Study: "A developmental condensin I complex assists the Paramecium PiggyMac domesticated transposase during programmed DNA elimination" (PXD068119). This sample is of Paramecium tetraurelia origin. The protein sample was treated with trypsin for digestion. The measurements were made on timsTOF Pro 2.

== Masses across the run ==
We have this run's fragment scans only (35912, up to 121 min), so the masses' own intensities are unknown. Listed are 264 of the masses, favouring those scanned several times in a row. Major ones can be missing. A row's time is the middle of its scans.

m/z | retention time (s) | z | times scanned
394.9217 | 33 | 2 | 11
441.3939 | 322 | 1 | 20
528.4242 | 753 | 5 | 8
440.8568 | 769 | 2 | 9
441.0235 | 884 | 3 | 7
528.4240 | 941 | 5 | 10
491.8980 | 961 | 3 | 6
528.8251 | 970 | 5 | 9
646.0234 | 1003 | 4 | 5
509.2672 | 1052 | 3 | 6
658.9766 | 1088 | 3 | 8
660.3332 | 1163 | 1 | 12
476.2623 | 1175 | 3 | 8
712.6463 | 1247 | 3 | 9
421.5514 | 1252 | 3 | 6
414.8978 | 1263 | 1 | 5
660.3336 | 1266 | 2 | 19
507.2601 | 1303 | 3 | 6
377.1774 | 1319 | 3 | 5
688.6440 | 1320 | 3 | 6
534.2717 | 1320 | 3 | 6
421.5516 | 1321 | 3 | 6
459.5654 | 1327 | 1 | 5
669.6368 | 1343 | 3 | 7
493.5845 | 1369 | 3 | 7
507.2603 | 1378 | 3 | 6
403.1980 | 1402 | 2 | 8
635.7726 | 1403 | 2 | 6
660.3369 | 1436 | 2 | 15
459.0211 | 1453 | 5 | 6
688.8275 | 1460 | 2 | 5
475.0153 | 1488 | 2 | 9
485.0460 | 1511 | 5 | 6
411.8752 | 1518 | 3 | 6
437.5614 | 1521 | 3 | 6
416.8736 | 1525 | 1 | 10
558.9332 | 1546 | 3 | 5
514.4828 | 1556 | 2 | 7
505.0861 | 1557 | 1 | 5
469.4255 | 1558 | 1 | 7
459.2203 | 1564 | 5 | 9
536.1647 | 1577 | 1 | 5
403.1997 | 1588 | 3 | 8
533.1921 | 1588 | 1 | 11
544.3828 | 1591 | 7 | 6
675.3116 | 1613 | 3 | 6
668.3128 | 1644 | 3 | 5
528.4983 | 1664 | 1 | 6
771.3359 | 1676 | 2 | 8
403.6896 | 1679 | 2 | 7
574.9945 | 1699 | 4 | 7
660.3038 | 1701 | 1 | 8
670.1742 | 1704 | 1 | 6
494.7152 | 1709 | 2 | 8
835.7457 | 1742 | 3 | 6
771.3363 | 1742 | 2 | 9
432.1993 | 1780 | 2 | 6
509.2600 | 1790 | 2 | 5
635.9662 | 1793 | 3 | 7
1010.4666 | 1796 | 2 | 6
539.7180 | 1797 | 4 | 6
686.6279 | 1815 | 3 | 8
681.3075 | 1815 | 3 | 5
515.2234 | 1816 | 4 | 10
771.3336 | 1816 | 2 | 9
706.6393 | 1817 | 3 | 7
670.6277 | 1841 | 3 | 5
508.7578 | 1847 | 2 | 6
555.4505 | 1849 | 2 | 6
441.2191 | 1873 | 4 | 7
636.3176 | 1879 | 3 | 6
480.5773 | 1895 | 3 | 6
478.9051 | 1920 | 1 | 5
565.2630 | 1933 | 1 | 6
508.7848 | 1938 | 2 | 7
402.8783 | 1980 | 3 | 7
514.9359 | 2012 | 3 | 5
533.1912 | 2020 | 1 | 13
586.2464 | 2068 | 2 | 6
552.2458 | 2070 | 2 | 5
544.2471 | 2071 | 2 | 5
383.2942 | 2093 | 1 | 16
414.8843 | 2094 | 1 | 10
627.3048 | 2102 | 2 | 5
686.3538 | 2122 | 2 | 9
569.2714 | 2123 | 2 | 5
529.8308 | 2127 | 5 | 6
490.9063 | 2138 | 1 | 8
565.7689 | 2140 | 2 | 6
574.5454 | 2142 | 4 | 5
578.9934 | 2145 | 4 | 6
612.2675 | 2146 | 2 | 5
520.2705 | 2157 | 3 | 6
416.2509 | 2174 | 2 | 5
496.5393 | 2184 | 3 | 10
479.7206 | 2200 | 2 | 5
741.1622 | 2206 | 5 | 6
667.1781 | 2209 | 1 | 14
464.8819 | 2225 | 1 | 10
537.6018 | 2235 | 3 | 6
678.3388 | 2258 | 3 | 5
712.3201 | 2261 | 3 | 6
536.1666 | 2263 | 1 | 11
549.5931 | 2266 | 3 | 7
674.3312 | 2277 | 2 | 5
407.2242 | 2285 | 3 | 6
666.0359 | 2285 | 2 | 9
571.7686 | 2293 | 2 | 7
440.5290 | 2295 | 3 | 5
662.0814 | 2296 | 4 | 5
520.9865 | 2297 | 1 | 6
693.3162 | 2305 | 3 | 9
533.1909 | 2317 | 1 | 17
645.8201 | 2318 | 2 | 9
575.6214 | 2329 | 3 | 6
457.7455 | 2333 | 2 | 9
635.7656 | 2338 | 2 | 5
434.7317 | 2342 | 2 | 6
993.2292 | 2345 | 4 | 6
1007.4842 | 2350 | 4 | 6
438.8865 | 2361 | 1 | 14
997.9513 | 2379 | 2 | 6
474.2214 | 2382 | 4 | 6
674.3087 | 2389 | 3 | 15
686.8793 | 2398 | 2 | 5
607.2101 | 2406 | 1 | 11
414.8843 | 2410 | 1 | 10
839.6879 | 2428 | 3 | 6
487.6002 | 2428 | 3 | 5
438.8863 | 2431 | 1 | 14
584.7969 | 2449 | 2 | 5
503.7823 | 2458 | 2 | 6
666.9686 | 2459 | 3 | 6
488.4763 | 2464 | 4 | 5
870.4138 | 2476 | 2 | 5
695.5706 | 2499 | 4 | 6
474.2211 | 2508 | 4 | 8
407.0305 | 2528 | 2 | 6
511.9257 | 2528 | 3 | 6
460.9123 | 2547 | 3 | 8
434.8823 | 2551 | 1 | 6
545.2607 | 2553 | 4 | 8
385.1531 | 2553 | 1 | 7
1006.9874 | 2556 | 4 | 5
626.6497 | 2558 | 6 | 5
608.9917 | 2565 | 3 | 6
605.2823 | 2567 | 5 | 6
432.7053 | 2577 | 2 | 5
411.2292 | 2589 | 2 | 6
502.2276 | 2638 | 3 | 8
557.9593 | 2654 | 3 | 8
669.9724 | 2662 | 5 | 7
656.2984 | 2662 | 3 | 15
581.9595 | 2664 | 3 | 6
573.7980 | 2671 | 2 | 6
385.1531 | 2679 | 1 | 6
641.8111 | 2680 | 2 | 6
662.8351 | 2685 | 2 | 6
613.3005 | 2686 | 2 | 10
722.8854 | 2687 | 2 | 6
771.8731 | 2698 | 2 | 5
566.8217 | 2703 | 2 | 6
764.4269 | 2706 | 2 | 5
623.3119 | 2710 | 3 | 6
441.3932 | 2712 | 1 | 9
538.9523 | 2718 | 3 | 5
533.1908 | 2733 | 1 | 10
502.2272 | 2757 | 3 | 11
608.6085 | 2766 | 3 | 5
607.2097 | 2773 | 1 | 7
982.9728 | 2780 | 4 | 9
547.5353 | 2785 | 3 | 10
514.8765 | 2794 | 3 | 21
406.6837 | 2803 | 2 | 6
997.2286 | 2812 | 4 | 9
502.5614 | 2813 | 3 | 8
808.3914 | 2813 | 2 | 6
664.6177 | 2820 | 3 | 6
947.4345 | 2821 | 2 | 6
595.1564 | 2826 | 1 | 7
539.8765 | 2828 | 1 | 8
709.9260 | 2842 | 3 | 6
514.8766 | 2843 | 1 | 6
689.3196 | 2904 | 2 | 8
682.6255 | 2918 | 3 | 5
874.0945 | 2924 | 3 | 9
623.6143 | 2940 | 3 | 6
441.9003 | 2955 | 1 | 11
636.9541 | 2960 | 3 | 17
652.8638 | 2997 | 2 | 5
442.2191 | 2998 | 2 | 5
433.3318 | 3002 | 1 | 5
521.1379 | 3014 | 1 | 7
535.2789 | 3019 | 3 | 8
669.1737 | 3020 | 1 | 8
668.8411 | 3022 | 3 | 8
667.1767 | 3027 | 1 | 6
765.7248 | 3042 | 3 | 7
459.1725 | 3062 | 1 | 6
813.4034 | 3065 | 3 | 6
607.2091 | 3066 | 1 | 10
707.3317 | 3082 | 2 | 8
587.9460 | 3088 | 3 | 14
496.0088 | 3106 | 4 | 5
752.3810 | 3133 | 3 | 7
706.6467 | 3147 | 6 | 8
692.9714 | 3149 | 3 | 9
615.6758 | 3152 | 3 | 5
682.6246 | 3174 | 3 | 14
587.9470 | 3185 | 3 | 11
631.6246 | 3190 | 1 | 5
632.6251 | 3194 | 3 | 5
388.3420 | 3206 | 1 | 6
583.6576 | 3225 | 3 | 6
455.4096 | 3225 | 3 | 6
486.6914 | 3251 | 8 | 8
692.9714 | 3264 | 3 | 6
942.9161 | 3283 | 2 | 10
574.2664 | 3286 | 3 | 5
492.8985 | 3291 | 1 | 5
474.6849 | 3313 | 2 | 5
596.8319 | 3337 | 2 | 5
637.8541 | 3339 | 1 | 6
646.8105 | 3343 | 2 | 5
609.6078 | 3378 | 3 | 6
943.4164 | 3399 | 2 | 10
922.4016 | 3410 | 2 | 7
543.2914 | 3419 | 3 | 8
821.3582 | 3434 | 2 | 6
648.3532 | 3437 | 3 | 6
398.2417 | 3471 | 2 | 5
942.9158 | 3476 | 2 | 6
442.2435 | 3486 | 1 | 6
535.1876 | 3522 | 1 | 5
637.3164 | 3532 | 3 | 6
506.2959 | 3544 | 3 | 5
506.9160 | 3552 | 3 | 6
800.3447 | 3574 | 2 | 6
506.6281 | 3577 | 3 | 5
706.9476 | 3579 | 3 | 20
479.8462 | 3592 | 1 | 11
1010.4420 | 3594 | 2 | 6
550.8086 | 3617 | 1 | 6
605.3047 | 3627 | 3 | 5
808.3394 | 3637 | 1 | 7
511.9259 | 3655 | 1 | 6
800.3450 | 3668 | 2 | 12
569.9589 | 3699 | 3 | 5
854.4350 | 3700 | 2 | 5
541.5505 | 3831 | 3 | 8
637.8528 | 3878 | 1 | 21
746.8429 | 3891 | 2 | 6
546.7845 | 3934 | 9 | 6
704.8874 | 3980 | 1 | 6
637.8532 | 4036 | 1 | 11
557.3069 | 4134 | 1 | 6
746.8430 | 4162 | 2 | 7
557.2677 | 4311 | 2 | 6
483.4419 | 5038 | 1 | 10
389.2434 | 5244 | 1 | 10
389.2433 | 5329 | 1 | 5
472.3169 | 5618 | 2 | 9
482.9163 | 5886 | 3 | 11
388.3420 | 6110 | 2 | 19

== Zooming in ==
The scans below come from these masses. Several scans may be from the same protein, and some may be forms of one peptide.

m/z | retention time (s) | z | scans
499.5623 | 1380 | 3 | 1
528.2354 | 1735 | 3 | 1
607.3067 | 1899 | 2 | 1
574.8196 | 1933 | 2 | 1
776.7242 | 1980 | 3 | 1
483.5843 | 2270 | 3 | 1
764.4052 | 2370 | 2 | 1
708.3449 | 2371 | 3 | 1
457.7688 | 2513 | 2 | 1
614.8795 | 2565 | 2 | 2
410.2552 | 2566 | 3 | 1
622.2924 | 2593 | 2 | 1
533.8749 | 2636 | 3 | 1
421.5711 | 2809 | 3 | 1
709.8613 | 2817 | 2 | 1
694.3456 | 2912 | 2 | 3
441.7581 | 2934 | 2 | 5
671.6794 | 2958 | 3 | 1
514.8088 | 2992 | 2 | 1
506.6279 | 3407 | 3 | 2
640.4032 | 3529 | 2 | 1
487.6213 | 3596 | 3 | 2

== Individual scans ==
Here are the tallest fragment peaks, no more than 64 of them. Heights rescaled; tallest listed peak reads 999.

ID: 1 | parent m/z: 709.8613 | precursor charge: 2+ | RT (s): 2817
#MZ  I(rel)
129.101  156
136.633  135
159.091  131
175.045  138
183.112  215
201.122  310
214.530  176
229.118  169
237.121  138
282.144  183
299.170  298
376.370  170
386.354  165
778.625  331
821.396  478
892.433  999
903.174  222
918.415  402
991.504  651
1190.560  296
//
Leading candidate: EVAQVAPVEFSDK
ID confidence: 90%
Annotated peaks:
821.396 y7
892.433 y8
991.504 y9
229.118 b2
129.101 y1-H2O
282.144 b3-H2O
201.122 a2
299.170 int(VAQ)

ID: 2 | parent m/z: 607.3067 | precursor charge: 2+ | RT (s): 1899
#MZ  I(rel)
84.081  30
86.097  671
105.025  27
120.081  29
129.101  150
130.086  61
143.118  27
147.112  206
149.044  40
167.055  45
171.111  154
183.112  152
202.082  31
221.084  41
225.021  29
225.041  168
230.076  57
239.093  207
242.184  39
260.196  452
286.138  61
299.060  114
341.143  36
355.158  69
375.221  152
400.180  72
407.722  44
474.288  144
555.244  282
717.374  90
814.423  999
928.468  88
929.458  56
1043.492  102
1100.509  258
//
Leading candidate: LGDNPNEVDIK
ID confidence: 99%
Annotated peaks:
147.112 y1
260.196 y2
375.221 y3
474.288 y4
717.374 y6
814.423 y7
407.722 y7^2+
928.468 y8
1043.492 y9
1100.509 y10
171.111 b2
286.138 b3
400.180 b4
129.101 y1-H2O
130.086 y1-NH3
242.184 y2-H2O
143.118 a2
202.082 int(DN-CO)
230.076 int(DN)
341.143 int(PNE)
84.081 K-NH3 immonium
86.097 L/I immonium

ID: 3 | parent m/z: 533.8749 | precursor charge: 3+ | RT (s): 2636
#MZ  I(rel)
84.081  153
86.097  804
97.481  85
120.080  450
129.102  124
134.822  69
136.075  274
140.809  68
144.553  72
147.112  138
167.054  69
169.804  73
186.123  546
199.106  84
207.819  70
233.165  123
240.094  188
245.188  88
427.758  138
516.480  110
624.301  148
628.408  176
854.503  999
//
Leading candidate: no reliable match

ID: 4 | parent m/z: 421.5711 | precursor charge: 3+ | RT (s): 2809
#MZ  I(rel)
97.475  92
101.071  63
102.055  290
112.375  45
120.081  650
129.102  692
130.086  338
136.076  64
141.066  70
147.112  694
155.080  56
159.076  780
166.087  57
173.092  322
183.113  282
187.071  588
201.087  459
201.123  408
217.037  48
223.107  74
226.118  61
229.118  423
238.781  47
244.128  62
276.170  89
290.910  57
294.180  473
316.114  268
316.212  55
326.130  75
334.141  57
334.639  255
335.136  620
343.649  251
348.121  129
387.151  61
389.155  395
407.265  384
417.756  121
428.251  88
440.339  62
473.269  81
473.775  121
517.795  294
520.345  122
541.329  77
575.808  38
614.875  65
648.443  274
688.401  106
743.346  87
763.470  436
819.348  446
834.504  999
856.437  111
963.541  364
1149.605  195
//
Leading candidate: LDAEADKILFK
ID confidence: 99%
Annotated peaks:
147.112 y1
294.180 y2
407.265 y3
520.345 y4
648.443 y5
763.470 y6
834.504 y7
417.756 y7^2+
963.541 y8
517.795 y9^2+
1149.605 y10
229.118 b2
743.346 b7
856.437 b8
129.102 y1-H2O
130.086 y1-NH3
276.170 y2-H2O
316.212 y5-NH3^2+
473.269 y8-H2O^2+
201.123 a2
159.076 int(DA-CO)
173.092 int(AE-CO)
187.071 int(DA)
201.087 int(AE)
244.128 int(DK)
316.114 int(DAE)
387.151 int(DAEA)
428.251 int(ADKI)
102.055 E immonium
120.081 F immonium

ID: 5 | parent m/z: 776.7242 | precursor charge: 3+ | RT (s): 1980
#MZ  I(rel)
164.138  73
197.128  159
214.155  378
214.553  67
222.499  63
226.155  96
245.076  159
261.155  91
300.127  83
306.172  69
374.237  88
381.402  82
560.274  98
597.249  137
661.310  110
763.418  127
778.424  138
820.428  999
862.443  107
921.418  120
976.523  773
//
Leading candidate: QIDEEPKQQQQGVGGGQFLNK
ID confidence: 90%
Annotated peaks:
261.155 y2
374.237 y3
763.418 y7
820.428 y8
976.523 y10
597.249 b5-H2O
214.155 a2
226.155 int(PK)
245.076 int(DE)

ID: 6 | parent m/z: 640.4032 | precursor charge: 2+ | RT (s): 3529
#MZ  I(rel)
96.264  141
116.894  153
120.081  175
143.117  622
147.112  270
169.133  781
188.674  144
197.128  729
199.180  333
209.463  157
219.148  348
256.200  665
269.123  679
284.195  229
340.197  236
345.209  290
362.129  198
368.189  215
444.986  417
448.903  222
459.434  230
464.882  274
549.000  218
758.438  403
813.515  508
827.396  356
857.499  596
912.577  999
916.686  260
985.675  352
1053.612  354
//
Leading candidate: ILPVVTLAQPTK
ID confidence: 90%
Annotated peaks:
147.112 y1
345.209 y3
758.438 y7
857.499 y8
1053.612 y10
199.180 a2

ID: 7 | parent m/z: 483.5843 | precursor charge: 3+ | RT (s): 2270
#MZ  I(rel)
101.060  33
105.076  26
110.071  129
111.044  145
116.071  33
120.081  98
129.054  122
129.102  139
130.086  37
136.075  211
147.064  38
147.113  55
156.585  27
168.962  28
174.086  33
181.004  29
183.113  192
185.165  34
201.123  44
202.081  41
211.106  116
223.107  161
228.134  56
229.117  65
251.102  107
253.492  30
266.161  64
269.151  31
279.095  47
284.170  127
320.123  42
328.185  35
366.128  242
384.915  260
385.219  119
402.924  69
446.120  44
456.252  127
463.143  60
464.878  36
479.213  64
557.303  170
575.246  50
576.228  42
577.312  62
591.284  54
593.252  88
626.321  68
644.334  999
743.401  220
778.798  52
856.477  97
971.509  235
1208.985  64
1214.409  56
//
Leading candidate: LNSYDLVSTATHK
ID confidence: 99%
Annotated peaks:
147.113 y1
284.170 y2
385.219 y3
456.252 y4
557.303 y5
644.334 y6
743.401 y7
856.477 y8
971.509 y9
228.134 b2
593.252 b5
129.102 y1-H2O
130.086 y1-NH3
266.161 y2-H2O
626.321 y6-H2O
211.106 b2-NH3
575.246 b5-H2O
576.228 b5-NH3
174.086 int(NS-CO)
201.123 int(DL-CO)
202.081 int(NS)
223.107 int(SY-CO)
229.117 int(DL)
251.102 int(SY)
279.095 int(YD)
328.185 int(DLV)
366.128 int(SYD)
479.213 int(SYDL)
110.071 H immonium
136.075 Y immonium

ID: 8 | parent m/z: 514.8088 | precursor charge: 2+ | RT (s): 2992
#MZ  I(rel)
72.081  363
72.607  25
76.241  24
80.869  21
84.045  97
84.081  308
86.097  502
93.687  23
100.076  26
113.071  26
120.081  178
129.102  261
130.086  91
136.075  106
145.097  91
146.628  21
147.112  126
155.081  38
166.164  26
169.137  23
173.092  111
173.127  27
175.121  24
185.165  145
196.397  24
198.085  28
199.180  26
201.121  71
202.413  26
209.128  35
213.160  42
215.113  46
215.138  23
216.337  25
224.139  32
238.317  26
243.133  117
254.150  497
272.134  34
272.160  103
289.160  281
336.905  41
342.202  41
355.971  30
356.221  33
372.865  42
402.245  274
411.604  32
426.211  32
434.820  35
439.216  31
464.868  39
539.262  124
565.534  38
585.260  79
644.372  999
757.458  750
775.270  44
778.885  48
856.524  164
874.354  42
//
Leading candidate: not identified

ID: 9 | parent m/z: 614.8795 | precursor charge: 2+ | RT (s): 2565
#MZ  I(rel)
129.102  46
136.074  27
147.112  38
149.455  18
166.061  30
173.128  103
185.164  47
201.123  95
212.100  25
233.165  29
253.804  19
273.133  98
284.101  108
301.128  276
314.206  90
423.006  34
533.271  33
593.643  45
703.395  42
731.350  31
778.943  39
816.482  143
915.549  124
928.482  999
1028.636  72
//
Leading candidate: SLIVLDKEAIK
ID confidence: 99%
Annotated peaks:
147.112 y1
703.395 y6
816.482 y7
915.549 y8
1028.636 y9
201.123 b2
314.206 b3
129.102 y1-H2O
173.128 a2

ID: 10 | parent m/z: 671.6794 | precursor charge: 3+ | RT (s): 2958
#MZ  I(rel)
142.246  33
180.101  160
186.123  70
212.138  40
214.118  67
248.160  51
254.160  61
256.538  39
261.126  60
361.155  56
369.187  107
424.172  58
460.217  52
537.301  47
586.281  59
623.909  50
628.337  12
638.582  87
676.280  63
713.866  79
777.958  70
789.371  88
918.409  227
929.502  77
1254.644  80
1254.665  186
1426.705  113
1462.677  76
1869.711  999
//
Leading candidate: IM(+15.99)NVIGDPIDERGPIETK
ID confidence: 90%
Annotated peaks:
248.160 y2
929.502 y8
1254.665 y11
261.126 b2
1426.705 b13
180.101 y3-H2O^2+
361.155 int(M(+15.99)NV)

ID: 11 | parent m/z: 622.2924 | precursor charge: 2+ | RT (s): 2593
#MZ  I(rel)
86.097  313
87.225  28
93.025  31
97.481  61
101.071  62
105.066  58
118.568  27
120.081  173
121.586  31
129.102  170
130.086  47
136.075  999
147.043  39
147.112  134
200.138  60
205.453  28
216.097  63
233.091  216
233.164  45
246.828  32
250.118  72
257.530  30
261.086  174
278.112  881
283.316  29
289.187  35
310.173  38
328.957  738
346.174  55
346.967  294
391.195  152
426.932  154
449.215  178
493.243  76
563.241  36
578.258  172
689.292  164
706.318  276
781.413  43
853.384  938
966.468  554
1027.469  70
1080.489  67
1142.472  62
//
Leading candidate: YNLFQEC(+57.02)AAK
ID confidence: 99%
Annotated peaks:
147.112 y1
289.187 y3
449.215 y4
578.258 y5
706.318 y6
853.384 y7
966.468 y8
278.112 b2
391.195 b3
129.102 y1-H2O
130.086 y1-NH3
200.138 y2-H2O
689.292 y6-NH3
261.086 b2-NH3
250.118 a2
86.097 L/I immonium
101.071 Q immonium
120.081 F immonium
136.075 Y immonium

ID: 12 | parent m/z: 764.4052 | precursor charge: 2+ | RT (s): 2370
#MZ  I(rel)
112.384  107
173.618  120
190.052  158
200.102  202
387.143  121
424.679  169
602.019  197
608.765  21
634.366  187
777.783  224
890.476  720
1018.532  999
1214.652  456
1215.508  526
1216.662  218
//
Leading candidate: AQNPVQQQQFAIR
ID confidence: 90%
Annotated peaks:
634.366 y5
890.476 y7
1018.532 y8
1214.652 y10
200.102 b2

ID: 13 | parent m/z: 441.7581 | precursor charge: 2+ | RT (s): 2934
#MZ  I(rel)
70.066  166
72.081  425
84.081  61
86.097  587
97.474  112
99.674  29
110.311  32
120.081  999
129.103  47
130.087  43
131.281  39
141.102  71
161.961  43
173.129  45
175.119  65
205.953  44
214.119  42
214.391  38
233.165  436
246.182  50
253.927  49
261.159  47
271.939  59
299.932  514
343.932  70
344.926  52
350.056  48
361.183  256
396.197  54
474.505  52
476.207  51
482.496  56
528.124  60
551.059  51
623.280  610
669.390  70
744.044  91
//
Leading candidate: VNFYLVK
ID confidence: 50%
Annotated peaks:
246.182 y2
669.390 y5
214.119 b2
361.183 b3
129.103 y1-H2O
130.087 y1-NH3
72.081 V immonium
84.081 K-NH3 immonium
86.097 L/I immonium
120.081 F immonium

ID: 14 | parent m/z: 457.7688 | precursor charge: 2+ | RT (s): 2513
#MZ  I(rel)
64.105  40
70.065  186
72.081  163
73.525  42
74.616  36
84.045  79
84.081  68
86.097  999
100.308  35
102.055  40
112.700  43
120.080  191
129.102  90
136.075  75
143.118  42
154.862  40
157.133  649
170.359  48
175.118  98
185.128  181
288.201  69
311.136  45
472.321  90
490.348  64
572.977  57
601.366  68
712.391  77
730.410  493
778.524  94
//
Leading candidate: AIEEALLR
ID confidence: 99%
Annotated peaks:
175.118 y1
288.201 y2
472.321 y4
601.366 y5
730.410 y6
185.128 b2
712.391 y6-H2O
157.133 a2
84.045 E-H2O immonium
86.097 L/I immonium
102.055 E immonium

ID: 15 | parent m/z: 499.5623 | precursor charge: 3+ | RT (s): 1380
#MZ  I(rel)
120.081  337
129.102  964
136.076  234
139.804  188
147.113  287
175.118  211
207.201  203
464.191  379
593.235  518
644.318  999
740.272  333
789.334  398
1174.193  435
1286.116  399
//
Leading candidate: KGDTLELM(+15.99)EC(+57.02)ER
ID confidence: 90%
Annotated peaks:
175.118 y1
464.191 y3
593.235 y4
740.272 y5
644.318 b6

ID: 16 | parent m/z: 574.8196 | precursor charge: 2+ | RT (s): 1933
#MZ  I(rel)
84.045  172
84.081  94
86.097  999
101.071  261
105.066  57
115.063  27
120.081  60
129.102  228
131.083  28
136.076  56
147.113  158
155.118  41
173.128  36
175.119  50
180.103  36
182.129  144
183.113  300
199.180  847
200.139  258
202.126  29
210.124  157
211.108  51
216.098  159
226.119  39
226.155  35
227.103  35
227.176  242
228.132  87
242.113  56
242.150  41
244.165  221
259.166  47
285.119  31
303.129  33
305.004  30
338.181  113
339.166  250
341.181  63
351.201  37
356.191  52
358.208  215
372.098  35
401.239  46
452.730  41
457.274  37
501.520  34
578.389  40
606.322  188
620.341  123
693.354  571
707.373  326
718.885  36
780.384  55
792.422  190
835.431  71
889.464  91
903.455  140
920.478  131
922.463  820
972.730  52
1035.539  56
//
Leading candidate: LLSQSYVNPK
ID confidence: 99%
Annotated peaks:
147.113 y1
244.165 y2
358.208 y3
457.274 y4
620.341 y5
707.373 y6
835.431 y7
922.463 y8
1035.539 y9
227.176 b2
129.102 y1-H2O
226.155 y2-H2O
341.181 y3-NH3
452.730 y8-H2O^2+
199.180 a2
216.098 int(SQ)
285.119 int(SQS-H2O)
303.129 int(SQS)
84.045 Q-NH3 immonium
84.081 K-NH3 immonium
86.097 L/I immonium
101.071 Q immonium
136.076 Y immonium

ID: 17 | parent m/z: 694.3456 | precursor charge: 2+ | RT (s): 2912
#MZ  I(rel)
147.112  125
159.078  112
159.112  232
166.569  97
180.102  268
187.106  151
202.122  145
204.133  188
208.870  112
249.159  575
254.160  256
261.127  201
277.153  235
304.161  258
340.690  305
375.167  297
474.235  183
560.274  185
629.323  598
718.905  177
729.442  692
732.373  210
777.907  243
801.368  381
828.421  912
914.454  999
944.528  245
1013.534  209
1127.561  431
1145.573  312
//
Compared with scan 10, this peptide measures about 625.34 Da lighter. The peaks in common include that scan's b2. Moved by the same mass: that scan's y8 to 304.161 (y2 here), y11 to 629.323 (y5 here).
Leading candidate: IM(+15.99)NVIGDPIDER
ID confidence: 99%
Annotated peaks:
304.161 y2
629.323 y5
801.368 y7
914.454 y8
1013.534 y9
1127.561 y10
261.127 b2
375.167 b3
474.235 b4

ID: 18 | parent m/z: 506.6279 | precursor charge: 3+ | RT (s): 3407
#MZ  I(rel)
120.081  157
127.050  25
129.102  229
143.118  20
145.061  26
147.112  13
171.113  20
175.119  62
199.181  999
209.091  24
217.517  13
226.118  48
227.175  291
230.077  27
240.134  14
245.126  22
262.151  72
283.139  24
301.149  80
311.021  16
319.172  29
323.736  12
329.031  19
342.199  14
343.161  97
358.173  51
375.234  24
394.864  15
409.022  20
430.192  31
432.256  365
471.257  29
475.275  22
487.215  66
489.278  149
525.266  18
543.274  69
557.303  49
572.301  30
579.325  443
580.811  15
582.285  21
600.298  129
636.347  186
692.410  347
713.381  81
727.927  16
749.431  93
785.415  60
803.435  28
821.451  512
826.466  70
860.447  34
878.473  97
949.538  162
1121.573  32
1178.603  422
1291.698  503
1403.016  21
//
Leading candidate: LIIGD(+57.02)KEIFGISR
ID confidence: 70%
Annotated peaks:
175.119 y1
262.151 y2
375.234 y3
432.256 y4
579.325 y5
692.410 y6
821.451 y7
949.538 y8
475.275 y8^2+
1291.698 y11
227.175 b2
826.466 b7
245.126 y2-NH3
803.435 y7-H2O
580.811 y10-H2O^2+
199.181 a2
143.118 int(IG-CO)
171.113 int(IG)
230.077 int(GD(+57.02))
301.149 int(D(+57.02)K)
343.161 int(IGD(+57.02))
358.173 int(GD(+57.02)K)
430.192 int(D(+57.02)KE)
471.257 int(IGD(+57.02)K)
487.215 int(GD(+57.02)KE)
543.274 int(D(+57.02)KEI)
120.081 F immonium

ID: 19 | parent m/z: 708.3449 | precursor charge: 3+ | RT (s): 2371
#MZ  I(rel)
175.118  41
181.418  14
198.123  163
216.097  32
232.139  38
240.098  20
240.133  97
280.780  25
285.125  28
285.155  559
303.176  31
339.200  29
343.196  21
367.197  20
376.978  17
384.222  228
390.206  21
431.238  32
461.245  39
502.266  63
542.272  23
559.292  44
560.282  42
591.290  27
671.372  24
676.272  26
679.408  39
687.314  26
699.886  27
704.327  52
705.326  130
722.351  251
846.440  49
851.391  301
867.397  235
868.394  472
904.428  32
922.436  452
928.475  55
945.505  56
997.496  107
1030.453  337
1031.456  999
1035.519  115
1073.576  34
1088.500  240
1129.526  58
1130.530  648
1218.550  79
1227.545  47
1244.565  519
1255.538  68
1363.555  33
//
Leading candidate: IGELKSGD(+57.02)AC(+57.02)IAEYQQAGR
ID confidence: 30%
Competing matches: IGE(+57.02)LKSGDAC(+57.02)IAEYQQAGR - 20%; (+57.02)-IGELKSGDAC(+57.02)IAEYQQAGR - 20%
Annotated peaks (top candidate):
175.118 y1
232.139 y2
303.176 y3
431.238 y4
559.292 y5
722.351 y6
851.391 y7
922.436 y8
1035.519 y9
343.196 b7^2+
928.475 b9
1088.500 b10
705.326 y6-NH3
904.428 y8-H2O

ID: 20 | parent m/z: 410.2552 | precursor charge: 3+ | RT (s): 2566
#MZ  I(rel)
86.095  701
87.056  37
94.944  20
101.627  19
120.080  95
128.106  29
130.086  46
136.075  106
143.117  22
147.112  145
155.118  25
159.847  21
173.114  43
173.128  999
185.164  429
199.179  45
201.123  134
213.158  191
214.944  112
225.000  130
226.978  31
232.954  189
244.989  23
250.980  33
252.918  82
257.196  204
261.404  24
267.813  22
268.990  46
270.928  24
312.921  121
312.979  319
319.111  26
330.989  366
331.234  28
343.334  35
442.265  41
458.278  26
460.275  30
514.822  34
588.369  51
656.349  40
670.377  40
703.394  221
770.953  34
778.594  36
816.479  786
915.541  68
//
Same neutral mass as scan 9, at another charge and at about the same time. Shared peaks include that scan's b2, y1, y6, y7 and y8.
Leading candidate: SLIVLDKEAIK
ID confidence: 99%
Annotated peaks:
147.112 y1
331.234 y3
460.275 y4
588.369 y5
703.394 y6
816.479 y7
915.541 y8
458.278 y8^2+
514.822 y9^2+
201.123 b2
130.086 y1-NH3
442.265 y4-H2O
173.128 a2
185.164 int(IV-CO)
213.158 int(IV)
86.095 L/I immonium

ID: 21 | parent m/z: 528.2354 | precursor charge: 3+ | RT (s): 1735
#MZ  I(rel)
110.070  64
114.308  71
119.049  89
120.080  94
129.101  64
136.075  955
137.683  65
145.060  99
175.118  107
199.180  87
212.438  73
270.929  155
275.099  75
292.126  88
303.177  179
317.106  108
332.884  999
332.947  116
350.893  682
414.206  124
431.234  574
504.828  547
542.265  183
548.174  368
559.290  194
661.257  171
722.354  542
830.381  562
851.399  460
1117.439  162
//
Leading candidate: SGD(+57.02)AC(+57.02)IAEYQQAGR
ID confidence: 45%
Competing matches: (+57.02)-SGDAC(+57.02)IAEYQQAGR - 25%
Annotated peaks (top candidate):
175.118 y1
303.177 y3
431.234 y4
559.290 y5
722.354 y6
851.399 y7
145.060 b2
317.106 b3
548.174 b5
661.257 b6
414.206 y4-NH3
542.265 y5-NH3
292.126 int(YQ)
136.075 Y immonium

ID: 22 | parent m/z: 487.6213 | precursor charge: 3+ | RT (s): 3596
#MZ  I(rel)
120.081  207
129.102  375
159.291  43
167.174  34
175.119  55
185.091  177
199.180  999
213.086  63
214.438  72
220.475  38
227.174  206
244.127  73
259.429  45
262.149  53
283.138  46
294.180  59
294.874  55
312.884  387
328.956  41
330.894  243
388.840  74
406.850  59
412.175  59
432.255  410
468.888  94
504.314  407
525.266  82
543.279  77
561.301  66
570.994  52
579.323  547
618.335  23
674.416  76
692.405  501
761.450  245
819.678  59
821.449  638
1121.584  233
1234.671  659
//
Leading candidate: LIIGDKEIFGISR
ID confidence: 99%
Annotated peaks:
175.119 y1
262.149 y2
432.255 y4
579.323 y5
692.405 y6
821.449 y7
1121.584 y10
561.301 y10^2+
1234.671 y11
227.174 b2
199.180 a2
244.127 int(DK)
120.081 F immonium

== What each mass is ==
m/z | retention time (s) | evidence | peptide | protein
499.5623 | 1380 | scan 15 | KGDTLELM(+15.99)EC(+57.02)ER | Chromosome undetermined scaffold_11, whole genome shotgun sequence (A0BII3)
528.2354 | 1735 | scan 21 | SGD(+57.02)AC(+57.02)IAEYQQAGR (only a guess) | birA of Escherichia coli, a contaminant, if the peptide is right
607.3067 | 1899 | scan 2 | LGDNPNEVDIK | Uncharacterized protein (A0D453)
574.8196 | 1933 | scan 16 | LLSQSYVNPK | Myb/SANT-like domain-containing protein (A0E6B3)
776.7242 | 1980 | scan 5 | QIDEEPKQQQQGVGGGQFLNK | CBF1-interacting co-repressor CIR N-terminal domain-containing protein (A0BLQ7)
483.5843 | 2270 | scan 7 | LNSYDLVSTATHK | Myb/SANT-like domain-containing protein (A0E6B3)
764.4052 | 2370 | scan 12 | AQNPVQQQQFAIR | Uncharacterized protein (A0D453)
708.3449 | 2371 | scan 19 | IGELKSGD(+57.02)AC(+57.02)IAEYQQAGR (only a guess) | birA of Escherichia coli, a contaminant, if the peptide is right
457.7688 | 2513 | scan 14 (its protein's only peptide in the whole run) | AIEEALLR | CRC domain-containing protein (A0BGZ2) (rests on one peptide)
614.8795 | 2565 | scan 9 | SLIVLDKEAIK | Uncharacterized protein (A0D453)
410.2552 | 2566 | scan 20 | SLIVLDKEAIK | Uncharacterized protein (A0D453)
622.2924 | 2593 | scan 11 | YNLFQEC(+57.02)AAK | Myb/SANT-like domain-containing protein (A0E6B3)
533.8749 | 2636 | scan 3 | unassigned | -
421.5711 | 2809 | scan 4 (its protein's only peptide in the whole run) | LDAEADKILFK | Transmembrane protein (A0EHC5) (rests on one peptide)
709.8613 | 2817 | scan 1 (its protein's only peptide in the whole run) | EVAQVAPVEFSDK | Uncharacterized protein (A0BC72) (rests on one peptide)
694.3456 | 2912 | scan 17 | IM(+15.99)NVIGDPIDER | ATP synthase subunit beta (A0CHE4)
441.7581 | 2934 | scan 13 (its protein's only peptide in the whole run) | VNFYLVK (uncertain) | Vacuolar protein sorting 26 (A0CSM7), if the peptide is right (rests on one peptide)
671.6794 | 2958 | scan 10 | IM(+15.99)NVIGDPIDERGPIETK | ATP synthase subunit beta (A0CHE4)
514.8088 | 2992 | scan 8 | unassigned | -
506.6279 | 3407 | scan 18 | LIIGD(+57.02)KEIFGISR (uncertain) | birA of Escherichia coli, a contaminant, if the peptide is right
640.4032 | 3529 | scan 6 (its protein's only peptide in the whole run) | ILPVVTLAQPTK | RNA helicase (A0BDD2) (rests on one peptide)
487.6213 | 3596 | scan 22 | LIIGDKEIFGISR | birA of Escherichia coli, a contaminant

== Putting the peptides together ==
- Scans 2, 9, 12 and 20: 3 peptides of Uncharacterized protein (GSPATT00013286001, A0D453). These scans cover residues 19-29, 261-271 and 310-322 of its 548 residues.
- Scans 7, 11 and 16: 3 peptides of Myb/SANT-like domain-containing protein (GSPATT00003695001, A0E6B3). These scans cover residues 118-127, 264-273 and 324-336 of its 430 residues.
- Scans 10 and 17: 2 peptides of ATP synthase subunit beta (GSPATT00038313001, A0CHE4). These scans cover residues 115-132 of its 499 residues.